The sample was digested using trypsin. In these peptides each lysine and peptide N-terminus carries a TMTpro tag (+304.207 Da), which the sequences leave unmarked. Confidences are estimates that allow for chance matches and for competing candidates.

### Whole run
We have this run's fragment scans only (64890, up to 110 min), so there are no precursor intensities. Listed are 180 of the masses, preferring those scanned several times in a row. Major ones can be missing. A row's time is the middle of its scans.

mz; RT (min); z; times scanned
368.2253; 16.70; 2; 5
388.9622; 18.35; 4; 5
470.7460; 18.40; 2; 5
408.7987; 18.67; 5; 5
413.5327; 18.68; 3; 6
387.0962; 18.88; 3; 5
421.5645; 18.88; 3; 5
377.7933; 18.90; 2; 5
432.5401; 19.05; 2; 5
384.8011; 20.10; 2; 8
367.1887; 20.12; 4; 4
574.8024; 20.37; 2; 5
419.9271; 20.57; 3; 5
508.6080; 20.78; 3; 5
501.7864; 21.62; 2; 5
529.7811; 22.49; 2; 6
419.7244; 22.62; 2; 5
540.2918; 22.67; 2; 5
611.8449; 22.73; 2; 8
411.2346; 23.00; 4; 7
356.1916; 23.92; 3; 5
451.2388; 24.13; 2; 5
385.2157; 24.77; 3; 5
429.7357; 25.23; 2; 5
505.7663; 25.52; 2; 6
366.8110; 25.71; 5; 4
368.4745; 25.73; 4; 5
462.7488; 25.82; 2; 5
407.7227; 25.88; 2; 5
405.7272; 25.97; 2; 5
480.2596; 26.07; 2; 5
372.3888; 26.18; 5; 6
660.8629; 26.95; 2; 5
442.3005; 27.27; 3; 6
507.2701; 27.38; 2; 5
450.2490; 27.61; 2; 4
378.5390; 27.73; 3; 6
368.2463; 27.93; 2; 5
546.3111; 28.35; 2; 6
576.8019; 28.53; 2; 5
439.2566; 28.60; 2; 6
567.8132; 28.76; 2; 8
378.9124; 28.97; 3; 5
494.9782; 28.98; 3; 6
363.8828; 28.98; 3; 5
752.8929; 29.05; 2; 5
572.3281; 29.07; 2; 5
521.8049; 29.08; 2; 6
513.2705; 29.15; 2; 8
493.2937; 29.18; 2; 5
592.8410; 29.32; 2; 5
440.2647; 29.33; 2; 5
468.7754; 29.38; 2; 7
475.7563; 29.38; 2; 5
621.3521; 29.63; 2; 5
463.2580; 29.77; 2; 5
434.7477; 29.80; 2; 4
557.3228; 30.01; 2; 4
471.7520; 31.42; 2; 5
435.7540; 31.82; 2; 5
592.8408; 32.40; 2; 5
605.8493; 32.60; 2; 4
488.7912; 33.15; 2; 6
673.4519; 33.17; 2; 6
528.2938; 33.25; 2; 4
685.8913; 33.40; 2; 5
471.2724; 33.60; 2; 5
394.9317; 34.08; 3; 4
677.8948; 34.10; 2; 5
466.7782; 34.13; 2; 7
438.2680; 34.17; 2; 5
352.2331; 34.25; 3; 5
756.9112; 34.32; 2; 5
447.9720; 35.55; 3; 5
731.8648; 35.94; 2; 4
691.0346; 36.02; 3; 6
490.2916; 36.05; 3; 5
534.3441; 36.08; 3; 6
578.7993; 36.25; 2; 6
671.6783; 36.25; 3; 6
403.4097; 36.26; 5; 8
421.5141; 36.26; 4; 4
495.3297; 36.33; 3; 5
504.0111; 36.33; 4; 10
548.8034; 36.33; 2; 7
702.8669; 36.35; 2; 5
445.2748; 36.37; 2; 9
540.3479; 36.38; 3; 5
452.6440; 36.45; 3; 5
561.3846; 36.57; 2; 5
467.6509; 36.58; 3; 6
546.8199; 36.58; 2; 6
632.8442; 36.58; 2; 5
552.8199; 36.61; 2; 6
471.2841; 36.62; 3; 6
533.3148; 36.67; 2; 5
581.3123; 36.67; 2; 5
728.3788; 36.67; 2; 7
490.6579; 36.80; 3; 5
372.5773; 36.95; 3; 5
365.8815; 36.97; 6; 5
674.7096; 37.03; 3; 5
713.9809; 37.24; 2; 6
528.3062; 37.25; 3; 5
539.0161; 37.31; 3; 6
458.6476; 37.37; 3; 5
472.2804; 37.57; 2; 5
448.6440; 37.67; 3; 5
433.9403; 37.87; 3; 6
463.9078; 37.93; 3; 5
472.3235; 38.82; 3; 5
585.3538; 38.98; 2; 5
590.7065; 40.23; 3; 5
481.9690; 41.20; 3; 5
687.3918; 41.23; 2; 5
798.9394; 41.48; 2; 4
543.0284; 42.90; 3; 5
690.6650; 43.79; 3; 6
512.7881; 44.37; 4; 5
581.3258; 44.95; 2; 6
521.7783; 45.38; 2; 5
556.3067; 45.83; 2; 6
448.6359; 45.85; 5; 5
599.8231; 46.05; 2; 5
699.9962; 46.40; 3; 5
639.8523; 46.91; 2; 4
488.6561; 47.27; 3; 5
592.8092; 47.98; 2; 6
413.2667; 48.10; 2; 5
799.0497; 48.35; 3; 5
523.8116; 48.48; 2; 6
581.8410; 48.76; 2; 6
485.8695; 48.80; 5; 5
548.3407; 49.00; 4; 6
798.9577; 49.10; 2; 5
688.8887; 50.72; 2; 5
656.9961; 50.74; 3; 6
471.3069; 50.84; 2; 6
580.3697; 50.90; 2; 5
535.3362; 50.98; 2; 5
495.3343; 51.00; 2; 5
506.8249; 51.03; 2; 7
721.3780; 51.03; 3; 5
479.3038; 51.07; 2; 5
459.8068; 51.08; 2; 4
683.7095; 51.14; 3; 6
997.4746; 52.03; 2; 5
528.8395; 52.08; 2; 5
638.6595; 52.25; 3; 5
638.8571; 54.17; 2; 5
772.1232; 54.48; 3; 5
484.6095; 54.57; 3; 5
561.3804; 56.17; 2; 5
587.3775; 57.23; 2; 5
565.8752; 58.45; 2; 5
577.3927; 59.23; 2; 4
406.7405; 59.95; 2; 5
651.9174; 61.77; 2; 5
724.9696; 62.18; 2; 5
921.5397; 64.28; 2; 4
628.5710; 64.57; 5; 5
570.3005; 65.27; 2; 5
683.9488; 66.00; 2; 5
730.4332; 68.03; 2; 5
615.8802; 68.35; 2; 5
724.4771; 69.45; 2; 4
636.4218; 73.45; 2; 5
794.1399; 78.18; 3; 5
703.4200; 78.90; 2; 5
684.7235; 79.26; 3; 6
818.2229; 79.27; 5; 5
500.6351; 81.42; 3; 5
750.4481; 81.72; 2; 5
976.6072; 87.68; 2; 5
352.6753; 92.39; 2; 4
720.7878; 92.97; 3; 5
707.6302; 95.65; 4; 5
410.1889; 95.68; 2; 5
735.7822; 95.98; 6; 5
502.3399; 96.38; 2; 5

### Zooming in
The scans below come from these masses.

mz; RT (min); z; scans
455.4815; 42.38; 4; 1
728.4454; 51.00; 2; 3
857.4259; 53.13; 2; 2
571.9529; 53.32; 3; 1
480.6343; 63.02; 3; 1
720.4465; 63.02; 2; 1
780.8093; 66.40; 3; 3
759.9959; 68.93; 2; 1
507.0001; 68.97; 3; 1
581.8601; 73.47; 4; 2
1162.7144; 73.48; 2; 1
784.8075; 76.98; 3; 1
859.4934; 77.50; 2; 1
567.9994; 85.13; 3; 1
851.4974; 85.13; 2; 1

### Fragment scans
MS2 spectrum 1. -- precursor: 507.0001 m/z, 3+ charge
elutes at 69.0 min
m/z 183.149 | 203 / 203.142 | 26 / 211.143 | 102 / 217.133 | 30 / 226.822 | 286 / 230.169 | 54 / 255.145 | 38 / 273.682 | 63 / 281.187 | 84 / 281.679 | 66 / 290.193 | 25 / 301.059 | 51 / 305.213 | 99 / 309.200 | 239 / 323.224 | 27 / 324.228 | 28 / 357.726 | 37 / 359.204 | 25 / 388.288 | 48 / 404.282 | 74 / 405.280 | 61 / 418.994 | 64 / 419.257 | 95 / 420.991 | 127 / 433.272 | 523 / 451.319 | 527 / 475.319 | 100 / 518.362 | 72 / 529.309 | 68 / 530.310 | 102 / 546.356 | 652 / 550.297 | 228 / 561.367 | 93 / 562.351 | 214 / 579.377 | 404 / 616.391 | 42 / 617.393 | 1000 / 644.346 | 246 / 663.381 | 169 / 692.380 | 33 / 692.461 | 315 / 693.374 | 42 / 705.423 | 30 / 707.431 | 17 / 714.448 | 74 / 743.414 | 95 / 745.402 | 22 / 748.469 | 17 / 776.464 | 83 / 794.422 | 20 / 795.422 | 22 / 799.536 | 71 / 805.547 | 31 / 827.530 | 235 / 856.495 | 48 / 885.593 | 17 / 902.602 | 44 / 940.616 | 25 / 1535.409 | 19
Top hit: QIAPILQK
How sure: secure
What each peak is:
183.149	internal-PI-CO
211.143	internal-PI
281.679	y_2-NH3++
290.193	y_2++
305.213	tag ion
324.228	internal-PIL
405.280	a_1
433.272	b_1
451.319	y_1
518.362	a_2
546.356	b_2
561.367	y_2-H2O
562.351	y_2-NH3
579.377	y_2
617.393	b_3
692.461	y_3
714.448	b_4
799.536	a_5
805.547	y_4
827.530	b_5
902.602	y_5
940.616	b_6

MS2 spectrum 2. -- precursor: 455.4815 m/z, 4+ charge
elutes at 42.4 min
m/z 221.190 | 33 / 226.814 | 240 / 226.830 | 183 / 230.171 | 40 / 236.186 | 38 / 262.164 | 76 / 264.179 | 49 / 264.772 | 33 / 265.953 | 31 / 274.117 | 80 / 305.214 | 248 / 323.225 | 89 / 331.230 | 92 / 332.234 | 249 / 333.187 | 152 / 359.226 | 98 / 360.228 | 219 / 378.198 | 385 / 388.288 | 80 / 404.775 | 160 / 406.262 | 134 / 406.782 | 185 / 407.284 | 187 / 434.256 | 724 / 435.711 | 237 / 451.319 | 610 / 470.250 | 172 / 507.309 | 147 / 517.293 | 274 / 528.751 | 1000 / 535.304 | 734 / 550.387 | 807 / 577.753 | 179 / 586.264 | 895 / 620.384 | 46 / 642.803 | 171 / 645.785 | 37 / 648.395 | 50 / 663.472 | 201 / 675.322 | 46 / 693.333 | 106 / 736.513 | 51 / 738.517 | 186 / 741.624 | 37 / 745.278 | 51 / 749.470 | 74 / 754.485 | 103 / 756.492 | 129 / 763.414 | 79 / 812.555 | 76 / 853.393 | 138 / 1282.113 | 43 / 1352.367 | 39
Top hit: ETLDWDREHGTR
How sure: secure
What each peak is:
305.214	tag ion
333.187	y_3
378.198	y_6++
406.262	a_1
434.256	b_1
435.711	y_7++
470.250	y_4
507.309	a_2
517.293	b_2-H2O
528.751	y_8++
535.304	b_2
577.753	y_9-NH3++
586.264	y_9++
642.803	y_10++
693.333	y_11++
763.414	b_4
853.393	y_7-NH3

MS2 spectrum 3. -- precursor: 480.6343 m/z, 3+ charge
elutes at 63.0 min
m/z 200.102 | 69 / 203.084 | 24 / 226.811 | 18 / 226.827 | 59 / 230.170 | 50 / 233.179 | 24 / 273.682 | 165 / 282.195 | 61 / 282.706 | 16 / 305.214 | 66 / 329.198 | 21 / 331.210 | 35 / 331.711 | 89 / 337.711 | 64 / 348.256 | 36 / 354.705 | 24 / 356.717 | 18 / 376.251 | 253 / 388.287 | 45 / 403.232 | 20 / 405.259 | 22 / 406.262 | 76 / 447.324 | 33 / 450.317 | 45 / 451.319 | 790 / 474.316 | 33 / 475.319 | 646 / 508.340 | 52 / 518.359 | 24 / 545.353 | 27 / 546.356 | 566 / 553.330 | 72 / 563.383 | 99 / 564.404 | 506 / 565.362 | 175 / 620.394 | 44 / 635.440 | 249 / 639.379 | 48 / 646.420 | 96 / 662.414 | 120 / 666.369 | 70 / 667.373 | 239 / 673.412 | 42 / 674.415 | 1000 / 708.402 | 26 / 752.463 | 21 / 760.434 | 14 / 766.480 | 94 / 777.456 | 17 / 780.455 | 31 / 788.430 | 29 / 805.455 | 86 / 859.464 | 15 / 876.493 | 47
Top hit: AVAQMALK
How sure: secure
What each peak is:
200.102	internal-AQ
203.084	internal-MA
282.706	y_2++
305.214	tag ion
348.256	a_1
376.251	b_1
447.324	a_2
451.319	y_1
475.319	b_2
518.359	a_3
546.356	b_3
564.404	y_2
635.440	y_3
646.420	a_4
674.415	b_4
766.480	y_4
777.456	a_5
788.430	b_5-NH3
805.455	b_5
859.464	b_6-NH3
876.493	b_6

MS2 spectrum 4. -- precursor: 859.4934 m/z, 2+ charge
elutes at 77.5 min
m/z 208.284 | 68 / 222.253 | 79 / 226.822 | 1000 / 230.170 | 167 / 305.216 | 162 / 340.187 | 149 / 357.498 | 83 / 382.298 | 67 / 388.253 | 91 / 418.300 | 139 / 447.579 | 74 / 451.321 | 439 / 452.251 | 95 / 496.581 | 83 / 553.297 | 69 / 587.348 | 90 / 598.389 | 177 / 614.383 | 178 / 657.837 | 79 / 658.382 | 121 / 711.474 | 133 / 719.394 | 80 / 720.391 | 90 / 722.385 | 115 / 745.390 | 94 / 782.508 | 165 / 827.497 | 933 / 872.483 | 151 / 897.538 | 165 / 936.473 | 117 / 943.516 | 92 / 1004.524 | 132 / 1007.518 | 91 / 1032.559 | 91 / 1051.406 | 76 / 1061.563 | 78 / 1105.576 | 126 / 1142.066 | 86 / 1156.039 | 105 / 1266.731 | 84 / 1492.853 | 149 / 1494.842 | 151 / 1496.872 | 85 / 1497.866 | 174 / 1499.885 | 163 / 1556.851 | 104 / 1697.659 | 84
Top hit: M[Oxidation]GAAAVDALFK
How sure: secure
What each peak is:
305.216	tag ion
451.321	y_1
452.251	b_1
587.348	b_4-CH4SO
598.389	y_2
658.382	b_5-CH4SO
711.474	y_3
722.385	b_5
782.508	y_4
827.497	prec-CH4SO++
872.483	b_7-CH4SO
897.538	y_5
936.473	b_7
943.516	b_8-CH4SO
1007.518	b_8
1266.731	y_10

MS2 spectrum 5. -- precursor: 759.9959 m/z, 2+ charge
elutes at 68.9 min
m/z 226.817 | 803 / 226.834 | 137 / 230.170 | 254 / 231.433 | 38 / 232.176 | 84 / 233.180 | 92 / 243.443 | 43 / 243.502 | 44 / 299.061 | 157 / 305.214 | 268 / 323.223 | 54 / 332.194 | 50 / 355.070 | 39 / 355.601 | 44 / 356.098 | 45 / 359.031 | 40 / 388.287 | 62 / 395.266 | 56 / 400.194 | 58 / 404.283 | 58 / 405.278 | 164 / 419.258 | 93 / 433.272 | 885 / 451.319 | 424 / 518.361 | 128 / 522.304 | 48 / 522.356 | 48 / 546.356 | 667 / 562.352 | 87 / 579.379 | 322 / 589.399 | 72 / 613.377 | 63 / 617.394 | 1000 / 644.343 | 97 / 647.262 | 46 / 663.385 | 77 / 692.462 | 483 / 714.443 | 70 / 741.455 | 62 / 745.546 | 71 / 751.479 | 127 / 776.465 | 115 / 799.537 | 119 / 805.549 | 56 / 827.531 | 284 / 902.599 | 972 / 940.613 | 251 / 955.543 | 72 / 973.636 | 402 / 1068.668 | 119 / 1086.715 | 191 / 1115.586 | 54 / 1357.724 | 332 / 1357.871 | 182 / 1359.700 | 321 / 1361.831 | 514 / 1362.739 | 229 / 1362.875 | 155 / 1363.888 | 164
Same neutral mass as scan 1, in a different charge state and at about the same time. The peaks in common include scan 1's b_4, b_5, b_6, y_1, y_2, y_3, y_4 and y_5.
Top hit: QIAPILQK
How sure: secure
What each peak is:
305.214	tag ion
395.266	internal-IAPI
405.278	a_1
433.272	b_1
451.319	y_1
518.361	a_2
546.356	b_2
562.352	y_2-NH3
579.379	y_2
589.399	a_3
617.394	b_3
692.462	y_3
714.443	b_4
751.479	prec-NH3++
799.537	a_5
805.549	y_4
827.531	b_5
902.599	y_5
940.613	b_6
973.636	y_6
1068.668	b_7
1086.715	y_7

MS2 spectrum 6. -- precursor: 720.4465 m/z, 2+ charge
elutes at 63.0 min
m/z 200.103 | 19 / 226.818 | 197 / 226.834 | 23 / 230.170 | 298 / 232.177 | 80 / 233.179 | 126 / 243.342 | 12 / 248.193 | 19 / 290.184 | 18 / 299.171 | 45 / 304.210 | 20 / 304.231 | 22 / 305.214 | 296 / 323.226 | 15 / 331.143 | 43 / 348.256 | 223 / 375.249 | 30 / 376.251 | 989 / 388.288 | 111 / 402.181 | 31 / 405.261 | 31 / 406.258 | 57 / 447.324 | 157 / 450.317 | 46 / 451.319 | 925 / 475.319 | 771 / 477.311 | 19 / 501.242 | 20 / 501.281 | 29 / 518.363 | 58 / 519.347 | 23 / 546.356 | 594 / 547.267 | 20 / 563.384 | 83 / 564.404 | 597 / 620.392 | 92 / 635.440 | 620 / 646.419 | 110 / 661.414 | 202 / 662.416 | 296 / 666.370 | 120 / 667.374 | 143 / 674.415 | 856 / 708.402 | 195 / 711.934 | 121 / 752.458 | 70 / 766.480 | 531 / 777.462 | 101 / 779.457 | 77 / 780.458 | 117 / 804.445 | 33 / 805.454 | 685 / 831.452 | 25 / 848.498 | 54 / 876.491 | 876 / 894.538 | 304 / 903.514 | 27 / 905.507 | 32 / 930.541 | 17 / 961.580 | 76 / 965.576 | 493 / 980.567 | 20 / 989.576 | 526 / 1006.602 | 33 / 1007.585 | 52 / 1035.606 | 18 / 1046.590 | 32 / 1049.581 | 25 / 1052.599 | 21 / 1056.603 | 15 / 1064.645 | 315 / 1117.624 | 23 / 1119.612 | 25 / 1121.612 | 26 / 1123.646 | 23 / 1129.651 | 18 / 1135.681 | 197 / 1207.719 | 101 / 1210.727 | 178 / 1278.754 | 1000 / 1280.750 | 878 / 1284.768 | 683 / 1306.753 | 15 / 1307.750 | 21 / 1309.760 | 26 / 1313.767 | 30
The same neutral mass as scan 3, at another charge and at about the same time. Recurring here: scan 3's b_3, b_4, b_5, b_6, y_1, y_2, y_3 and y_4.
Top hit: AVAQMALK
How sure: secure
What each peak is:
200.103	internal-AQ
299.171	internal-VAQ
305.214	tag ion
331.143	internal-AQM
348.256	a_1
376.251	b_1
402.181	internal-AQMA
447.324	a_2
451.319	y_1
475.319	b_2
518.363	a_3
546.356	b_3
564.404	y_2
635.440	y_3
646.419	a_4
674.415	b_4
711.934	prec-NH3++
766.480	y_4
777.462	a_5
805.454	b_5
848.498	a_6
876.491	b_6
894.538	y_5
961.580	a_7
965.576	y_6
989.576	b_7
1064.645	y_7

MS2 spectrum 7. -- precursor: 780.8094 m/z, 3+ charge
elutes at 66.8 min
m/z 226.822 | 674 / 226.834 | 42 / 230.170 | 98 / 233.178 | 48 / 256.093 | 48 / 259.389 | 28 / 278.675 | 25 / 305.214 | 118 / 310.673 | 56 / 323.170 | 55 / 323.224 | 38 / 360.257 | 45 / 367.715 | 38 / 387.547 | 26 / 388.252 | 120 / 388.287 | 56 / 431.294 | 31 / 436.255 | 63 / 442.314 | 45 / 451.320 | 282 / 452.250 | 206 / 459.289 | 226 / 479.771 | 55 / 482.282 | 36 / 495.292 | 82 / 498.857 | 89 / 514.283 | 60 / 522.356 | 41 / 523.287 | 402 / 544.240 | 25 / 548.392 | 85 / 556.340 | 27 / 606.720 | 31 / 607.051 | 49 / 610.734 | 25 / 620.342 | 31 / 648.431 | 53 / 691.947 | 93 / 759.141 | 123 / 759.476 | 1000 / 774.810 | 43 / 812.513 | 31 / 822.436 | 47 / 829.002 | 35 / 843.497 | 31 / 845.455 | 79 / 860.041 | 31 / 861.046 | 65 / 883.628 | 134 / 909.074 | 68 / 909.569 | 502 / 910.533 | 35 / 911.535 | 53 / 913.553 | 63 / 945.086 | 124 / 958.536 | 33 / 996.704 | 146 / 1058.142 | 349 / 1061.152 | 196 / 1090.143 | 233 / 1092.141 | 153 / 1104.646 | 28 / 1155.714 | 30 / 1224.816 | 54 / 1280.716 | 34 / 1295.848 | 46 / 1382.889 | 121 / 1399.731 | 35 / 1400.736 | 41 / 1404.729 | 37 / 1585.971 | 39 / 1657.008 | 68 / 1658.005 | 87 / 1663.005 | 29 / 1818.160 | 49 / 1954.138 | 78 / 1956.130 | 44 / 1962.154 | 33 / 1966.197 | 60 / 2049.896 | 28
Top hit: M[Oxidation]APPQISAEVLKK
How sure: secure
What each peak is:
305.214	tag ion
323.170	internal-PPQ
436.255	internal-PPQI
442.314	y_2++
451.320	y_1
452.250	b_1
459.289	b_2-CH4SO
495.292	a_2
498.857	y_3++
523.287	b_2
548.392	y_4++
556.340	b_3-CH4SO
606.720	y_11+++
607.051	y_11+++ isotope
620.342	b_3
648.431	y_6++
691.947	y_7++
759.476	prec-CH4SO+++
774.810	prec-H2O+++
812.513	y_9++
845.455	b_5
861.046	y_10++
883.628	y_2
909.569	y_11++
945.086	y_12++
958.536	b_6
996.704	y_3
1224.816	y_5
1280.716	b_10-CH4SO
1295.848	y_6
1382.889	y_7

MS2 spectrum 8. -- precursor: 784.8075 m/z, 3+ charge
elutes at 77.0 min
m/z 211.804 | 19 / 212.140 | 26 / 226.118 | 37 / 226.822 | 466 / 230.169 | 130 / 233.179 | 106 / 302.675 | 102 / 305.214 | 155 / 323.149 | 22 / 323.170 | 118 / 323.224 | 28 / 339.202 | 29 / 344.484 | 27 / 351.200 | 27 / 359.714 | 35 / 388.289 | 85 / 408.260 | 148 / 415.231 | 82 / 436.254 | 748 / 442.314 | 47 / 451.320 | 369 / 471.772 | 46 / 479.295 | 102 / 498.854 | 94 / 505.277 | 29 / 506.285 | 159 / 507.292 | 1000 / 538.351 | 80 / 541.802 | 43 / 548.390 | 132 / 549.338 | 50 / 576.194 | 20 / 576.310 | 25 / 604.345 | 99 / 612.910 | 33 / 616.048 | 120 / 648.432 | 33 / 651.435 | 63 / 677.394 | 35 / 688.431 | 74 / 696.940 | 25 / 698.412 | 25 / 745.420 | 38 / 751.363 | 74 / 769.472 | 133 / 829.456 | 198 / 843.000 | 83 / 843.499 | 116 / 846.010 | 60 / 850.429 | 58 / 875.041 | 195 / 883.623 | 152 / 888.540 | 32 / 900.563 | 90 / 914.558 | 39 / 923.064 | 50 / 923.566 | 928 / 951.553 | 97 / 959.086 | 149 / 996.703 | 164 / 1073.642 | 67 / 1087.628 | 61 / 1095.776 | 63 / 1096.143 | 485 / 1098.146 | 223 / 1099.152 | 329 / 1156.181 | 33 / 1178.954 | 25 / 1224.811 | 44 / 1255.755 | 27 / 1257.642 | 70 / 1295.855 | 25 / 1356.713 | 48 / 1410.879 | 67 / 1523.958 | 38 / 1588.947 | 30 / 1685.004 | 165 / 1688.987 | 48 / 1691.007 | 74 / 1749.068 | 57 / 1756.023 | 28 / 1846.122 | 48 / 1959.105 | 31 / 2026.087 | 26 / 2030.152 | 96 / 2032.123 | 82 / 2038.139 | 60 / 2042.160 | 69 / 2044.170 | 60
Against scan 7, this peptide measures about 11.99 Da heavier. Shared peaks include that scan's y_2, y_2++, y_3, y_3++, y_4++, y_5, y_6 and y_6++.
Top hit: MAPPQIS[Formyl]AEVLKK
How sure: probable
What each peak is:
226.118	internal-PQ
305.214	tag ion
323.170	internal-PPQ
339.202	internal-PQI
408.260	a_1
436.254	b_1
442.314	y_2++
451.320	y_1
479.295	a_2
498.854	y_3++
507.292	b_2
548.390	y_4++
604.345	b_3
612.910	y_5++
616.048	y_11+++
648.432	y_6++
696.940	y_7-H2O++
829.456	b_5
875.041	y_10++
883.623	y_2
914.558	y_11-H2O++
923.566	y_11++
951.553	b_12++
959.086	y_12++
996.703	y_3
1095.776	y_4
1224.811	y_5
1257.642	b_9
1295.855	y_6
1356.713	b_10
1410.879	y_7
1523.958	y_8
1749.068	y_10
1846.122	y_11

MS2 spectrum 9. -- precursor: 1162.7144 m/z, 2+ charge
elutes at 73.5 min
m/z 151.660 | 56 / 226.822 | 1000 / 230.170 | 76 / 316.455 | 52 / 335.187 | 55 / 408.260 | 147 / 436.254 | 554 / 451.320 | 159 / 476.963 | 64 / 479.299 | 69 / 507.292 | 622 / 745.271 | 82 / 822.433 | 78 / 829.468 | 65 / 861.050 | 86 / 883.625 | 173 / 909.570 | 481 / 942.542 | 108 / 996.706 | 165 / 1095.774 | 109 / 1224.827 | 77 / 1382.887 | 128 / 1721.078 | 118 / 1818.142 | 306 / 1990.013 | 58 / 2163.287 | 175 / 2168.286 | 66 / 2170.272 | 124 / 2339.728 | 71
Against scan 7, the neutral mass is about 15.99 Da lighter. The peaks in common include scan 7's y_1, y_2, y_3, y_5, y_7, y_10++ and y_11++. Moved by the same mass: that scan's b_1 to 436.254, b_2 to 507.292, b_6 to 942.542.
Top hit: MAPPQISAEVLKK
How sure: secure
What each peak is:
408.260	a_1
436.254	b_1
451.320	y_1
479.299	a_2
507.292	b_2
861.050	y_10++
883.625	y_2
909.570	y_11++
942.542	b_6
996.706	y_3
1095.774	y_4
1224.827	y_5
1382.887	y_7
1721.078	y_10
1818.142	y_11

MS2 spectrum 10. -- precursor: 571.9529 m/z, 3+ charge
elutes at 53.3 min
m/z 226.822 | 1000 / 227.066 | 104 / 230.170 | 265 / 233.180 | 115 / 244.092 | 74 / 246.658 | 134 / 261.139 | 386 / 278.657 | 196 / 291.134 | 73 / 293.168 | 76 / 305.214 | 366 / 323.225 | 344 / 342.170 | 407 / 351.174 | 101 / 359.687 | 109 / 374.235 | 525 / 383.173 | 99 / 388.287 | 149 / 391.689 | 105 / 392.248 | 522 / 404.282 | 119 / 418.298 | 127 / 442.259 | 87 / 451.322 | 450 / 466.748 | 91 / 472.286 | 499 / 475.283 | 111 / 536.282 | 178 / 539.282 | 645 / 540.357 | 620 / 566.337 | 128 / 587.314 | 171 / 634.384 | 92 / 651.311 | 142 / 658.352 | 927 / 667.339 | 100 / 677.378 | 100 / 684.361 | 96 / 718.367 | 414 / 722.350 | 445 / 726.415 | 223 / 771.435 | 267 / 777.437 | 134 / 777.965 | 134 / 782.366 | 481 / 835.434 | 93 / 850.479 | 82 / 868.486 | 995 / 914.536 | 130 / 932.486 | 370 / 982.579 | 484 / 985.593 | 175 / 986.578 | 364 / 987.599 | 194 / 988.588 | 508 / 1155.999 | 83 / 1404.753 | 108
Top hit: SM[Oxidation]QDPIADM[Oxidation]LTR
How sure: secure
What each peak is:
305.214	tag ion
392.248	b_1
466.748	y_8++
472.286	y_4-CH4SO
475.283	b_2-CH4SO
536.282	y_4
539.282	b_2
587.314	y_5-CH4SO
651.311	y_5
658.352	y_6-CH4SO
667.339	b_3
718.367	b_4-CH4SO
722.350	y_6
771.435	y_7-CH4SO
782.366	b_4
835.434	y_7
868.486	y_8-CH4SO
932.486	y_8

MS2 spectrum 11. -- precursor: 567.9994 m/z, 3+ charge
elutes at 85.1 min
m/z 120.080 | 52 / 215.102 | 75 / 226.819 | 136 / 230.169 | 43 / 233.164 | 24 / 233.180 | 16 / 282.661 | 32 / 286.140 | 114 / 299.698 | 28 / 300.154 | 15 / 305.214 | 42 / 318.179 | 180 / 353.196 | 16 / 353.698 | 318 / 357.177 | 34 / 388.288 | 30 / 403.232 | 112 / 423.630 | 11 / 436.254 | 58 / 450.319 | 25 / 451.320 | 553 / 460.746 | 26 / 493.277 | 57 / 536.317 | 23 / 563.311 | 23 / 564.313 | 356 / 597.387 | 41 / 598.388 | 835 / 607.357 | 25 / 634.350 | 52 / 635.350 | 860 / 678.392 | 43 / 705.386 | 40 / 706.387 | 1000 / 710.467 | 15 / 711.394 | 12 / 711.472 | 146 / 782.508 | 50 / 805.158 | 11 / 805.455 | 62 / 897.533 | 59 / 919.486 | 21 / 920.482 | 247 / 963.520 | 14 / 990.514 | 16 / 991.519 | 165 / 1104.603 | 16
Relative to scan 4, the neutral mass is about 16.00 Da lighter. Shared peaks include that scan's y_1, y_2, y_3, y_4 and y_5. Shifted by that mass: that scan's b_1 to 436.254, b_5 to 706.387, b_7 to 920.482, b_8 to 991.519.
Top hit: MGAAAVDALFK
How sure: secure
What each peak is:
120.080	imm. F
215.102	internal-VD
286.140	internal-AVD
299.698	y_2++
300.154	internal-DAL
305.214	tag ion
357.177	internal-AAVD
436.254	b_1
451.320	y_1
493.277	b_2
536.317	a_3
564.313	b_3
598.388	y_2
607.357	a_4
635.350	b_4
678.392	a_5
706.387	b_5
711.472	y_3
782.508	y_4
805.455	b_6
897.533	y_5
920.482	b_7
963.520	a_8
991.519	b_8
1104.603	b_9

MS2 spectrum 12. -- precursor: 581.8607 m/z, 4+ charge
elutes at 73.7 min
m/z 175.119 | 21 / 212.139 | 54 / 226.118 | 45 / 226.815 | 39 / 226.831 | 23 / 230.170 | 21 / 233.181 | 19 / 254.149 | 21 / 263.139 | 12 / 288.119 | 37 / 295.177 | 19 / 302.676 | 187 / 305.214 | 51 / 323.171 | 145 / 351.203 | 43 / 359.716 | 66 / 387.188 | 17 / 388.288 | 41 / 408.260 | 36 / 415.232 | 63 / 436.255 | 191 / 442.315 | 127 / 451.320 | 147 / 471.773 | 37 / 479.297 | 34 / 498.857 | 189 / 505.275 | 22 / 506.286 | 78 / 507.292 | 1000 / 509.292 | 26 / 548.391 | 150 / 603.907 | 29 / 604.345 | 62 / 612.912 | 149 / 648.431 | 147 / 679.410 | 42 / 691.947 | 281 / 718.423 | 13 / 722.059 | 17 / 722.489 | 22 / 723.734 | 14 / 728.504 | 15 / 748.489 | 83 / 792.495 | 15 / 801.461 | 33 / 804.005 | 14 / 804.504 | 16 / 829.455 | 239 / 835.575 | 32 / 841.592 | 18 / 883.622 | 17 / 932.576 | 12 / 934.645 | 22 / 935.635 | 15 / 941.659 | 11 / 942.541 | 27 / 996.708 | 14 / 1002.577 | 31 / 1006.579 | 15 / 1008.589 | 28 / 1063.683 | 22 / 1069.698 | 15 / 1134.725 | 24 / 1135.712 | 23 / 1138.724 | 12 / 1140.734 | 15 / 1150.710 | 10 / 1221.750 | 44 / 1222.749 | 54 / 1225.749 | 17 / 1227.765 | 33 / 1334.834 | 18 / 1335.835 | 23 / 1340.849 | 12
Same neutral mass as scan 9, in a different charge state and at about the same time. Recurring here: that scan's b_1, b_2, b_6, y_1, y_2 and y_3.
Top hit: MAPPQISAEVLKK
How sure: secure
What each peak is:
226.118	internal-PQ
288.119	internal-SAE
305.214	tag ion
323.171	internal-PPQ
387.188	internal-SAEV
408.260	a_1
436.255	b_1
442.315	y_2++
451.320	y_1
479.297	a_2
498.857	y_3++
507.292	b_2
548.391	y_4++
603.907	y_5-H2O++
604.345	b_3
612.912	y_5++
648.431	y_6++
691.947	y_7++
748.489	y_8++
801.461	a_5
804.005	y_9-NH3++
804.504	y_9-NH3++ isotope
829.455	b_5
883.622	y_2
942.541	b_6
996.708	y_3

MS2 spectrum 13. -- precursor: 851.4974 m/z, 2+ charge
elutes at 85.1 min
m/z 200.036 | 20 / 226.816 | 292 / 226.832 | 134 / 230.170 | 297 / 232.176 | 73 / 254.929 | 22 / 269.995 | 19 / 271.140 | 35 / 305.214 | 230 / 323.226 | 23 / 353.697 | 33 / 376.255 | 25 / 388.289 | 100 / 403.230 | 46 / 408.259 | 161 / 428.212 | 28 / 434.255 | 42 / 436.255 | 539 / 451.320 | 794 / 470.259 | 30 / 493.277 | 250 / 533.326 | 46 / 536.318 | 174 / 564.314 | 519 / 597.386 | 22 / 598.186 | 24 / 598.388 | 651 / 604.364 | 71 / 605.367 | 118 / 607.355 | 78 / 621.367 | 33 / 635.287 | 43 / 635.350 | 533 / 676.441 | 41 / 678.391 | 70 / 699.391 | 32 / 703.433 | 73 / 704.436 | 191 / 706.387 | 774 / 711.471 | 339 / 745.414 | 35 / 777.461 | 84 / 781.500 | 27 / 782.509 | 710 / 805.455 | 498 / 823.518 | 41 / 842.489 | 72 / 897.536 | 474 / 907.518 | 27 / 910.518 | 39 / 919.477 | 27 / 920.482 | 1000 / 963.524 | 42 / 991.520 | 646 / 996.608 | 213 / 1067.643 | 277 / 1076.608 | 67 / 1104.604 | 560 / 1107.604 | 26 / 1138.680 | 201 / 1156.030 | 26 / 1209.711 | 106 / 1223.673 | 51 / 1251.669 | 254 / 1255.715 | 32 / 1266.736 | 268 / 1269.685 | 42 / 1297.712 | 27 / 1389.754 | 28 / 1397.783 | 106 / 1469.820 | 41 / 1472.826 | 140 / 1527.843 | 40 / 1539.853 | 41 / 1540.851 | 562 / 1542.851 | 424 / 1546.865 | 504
The same neutral mass as scan 11, at another charge and at about the same time. The peaks in common include that scan's b_7, b_8, b_9, y_1, y_2, y_3, y_4 and y_5.
Top hit: MGAAAVDALFK
How sure: secure
What each peak is:
271.140	internal-GAAA
305.214	tag ion
408.259	a_1
436.255	b_1
451.320	y_1
493.277	b_2
536.318	a_3
564.314	b_3
598.388	y_2
605.367	y_9++
607.355	a_4
635.350	b_4
678.391	a_5
706.387	b_5
711.471	y_3
777.461	a_6
782.509	y_4
805.455	b_6
842.489	prec-H2O++
897.536	y_5
920.482	b_7
963.524	a_8
991.520	b_8
996.608	y_6
1067.643	y_7
1076.608	a_9
1104.604	b_9
1138.680	y_8
1209.711	y_9
1223.673	a_10
1251.669	b_10
1266.736	y_10

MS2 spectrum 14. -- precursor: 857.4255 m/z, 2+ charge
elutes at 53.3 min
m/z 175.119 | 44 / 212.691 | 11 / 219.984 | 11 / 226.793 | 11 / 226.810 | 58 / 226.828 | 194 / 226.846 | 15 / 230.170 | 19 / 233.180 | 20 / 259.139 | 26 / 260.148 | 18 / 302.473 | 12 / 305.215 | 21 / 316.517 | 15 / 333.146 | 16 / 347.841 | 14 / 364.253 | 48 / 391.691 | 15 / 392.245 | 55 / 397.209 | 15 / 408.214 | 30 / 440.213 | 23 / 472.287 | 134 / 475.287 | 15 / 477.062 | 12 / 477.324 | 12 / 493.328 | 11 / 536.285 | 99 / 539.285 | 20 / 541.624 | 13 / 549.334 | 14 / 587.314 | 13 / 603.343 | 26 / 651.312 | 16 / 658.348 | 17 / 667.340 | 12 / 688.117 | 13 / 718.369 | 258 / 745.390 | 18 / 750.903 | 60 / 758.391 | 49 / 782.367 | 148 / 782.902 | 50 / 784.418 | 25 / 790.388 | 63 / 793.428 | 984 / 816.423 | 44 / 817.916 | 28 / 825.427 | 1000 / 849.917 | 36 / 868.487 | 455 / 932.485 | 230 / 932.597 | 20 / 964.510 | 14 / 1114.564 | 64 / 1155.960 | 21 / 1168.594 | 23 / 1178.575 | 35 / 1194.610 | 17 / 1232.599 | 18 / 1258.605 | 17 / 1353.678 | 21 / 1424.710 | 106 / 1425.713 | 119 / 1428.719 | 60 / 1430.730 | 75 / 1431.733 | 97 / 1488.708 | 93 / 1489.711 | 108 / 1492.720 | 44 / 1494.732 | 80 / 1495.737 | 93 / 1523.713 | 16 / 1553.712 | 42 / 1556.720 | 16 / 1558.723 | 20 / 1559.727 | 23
Same neutral mass as scan 10, in a different charge state and at about the same time. Recurring here: that scan's b_1, b_2, b_3, b_4, y_4, y_5 and y_8.
Top hit: SM[Oxidation]QDPIADM[Oxidation]LTR
How sure: probable
What each peak is:
175.119	y_1
259.139	y_2-NH3
305.215	tag ion
364.253	a_1
392.245	b_1
472.287	y_4-CH4SO
536.285	y_4
539.285	b_2
587.314	y_5-CH4SO
603.343	b_3-CH4SO
651.312	y_5
658.348	y_6-CH4SO
667.340	b_3
718.369	b_4-CH4SO
782.367	b_4
825.427	prec-CH4SO++
868.487	y_8-CH4SO
932.485	y_8
1114.564	b_8-CH4SO
1178.575	b_8
1258.605	y_11-CH4SO

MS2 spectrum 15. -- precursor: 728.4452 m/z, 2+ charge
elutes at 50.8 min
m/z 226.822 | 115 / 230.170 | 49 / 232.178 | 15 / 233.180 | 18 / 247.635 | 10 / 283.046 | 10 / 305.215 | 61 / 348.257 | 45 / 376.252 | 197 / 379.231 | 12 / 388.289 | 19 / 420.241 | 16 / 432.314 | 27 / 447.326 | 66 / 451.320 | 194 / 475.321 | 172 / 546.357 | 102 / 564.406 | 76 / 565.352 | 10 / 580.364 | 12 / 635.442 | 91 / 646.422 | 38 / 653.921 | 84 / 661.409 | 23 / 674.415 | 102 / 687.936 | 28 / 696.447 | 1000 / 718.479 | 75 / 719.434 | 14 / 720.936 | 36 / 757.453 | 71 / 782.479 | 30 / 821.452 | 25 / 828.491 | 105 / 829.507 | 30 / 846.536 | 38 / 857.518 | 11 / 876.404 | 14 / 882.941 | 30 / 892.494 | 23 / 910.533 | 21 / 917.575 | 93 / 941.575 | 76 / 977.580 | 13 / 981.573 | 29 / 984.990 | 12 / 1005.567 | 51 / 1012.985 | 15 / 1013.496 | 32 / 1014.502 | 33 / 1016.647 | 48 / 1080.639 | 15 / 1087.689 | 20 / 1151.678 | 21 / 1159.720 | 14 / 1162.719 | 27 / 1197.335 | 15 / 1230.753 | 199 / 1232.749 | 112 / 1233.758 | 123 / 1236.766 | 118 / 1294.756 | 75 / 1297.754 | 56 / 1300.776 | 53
Compared with scan 3, the neutral mass is about 15.99 Da heavier. The peaks in common include that scan's b_1, b_2, b_3, b_4, y_1, y_2 and y_3. Shifted by that mass: scan 3's b_5 to 821.452, b_6 to 892.494, y_4 to 782.479.
Top hit: AVAQM[Oxidation]ALK
How sure: secure
What each peak is:
305.215	tag ion
348.257	a_1
376.252	b_1
447.326	a_2
451.320	y_1
475.321	b_2
546.357	b_3
564.406	y_2
635.442	y_3
646.422	a_4
674.415	b_4
696.447	prec-CH4SO++
718.479	y_4-CH4SO
719.434	prec-H2O++
757.453	b_5-CH4SO
782.479	y_4
821.452	b_5
828.491	b_6-CH4SO
846.536	y_5-CH4SO
892.494	b_6
910.533	y_5
917.575	y_6-CH4SO
941.575	b_7-CH4SO
977.580	a_7
981.573	y_6
1005.567	b_7
1016.647	y_7-CH4SO
1080.639	y_7

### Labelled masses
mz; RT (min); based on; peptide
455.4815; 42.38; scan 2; ETLDWDREHGTR
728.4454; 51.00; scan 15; AVAQM[Oxidation]ALK
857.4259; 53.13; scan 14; SM[Oxidation]QDPIADM[Oxidation]LTR
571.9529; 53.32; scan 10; SM[Oxidation]QDPIADM[Oxidation]LTR
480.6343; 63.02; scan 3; AVAQMALK
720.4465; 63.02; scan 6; AVAQMALK
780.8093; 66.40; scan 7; M[Oxidation]APPQISAEVLKK
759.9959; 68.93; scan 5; QIAPILQK
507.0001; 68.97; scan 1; QIAPILQK
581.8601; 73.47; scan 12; MAPPQISAEVLKK
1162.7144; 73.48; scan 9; MAPPQISAEVLKK
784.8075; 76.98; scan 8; MAPPQIS[Formyl]AEVLKK
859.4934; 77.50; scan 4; M[Oxidation]GAAAVDALFK
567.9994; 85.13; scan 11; MGAAAVDALFK
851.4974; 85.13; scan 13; MGAAAVDALFK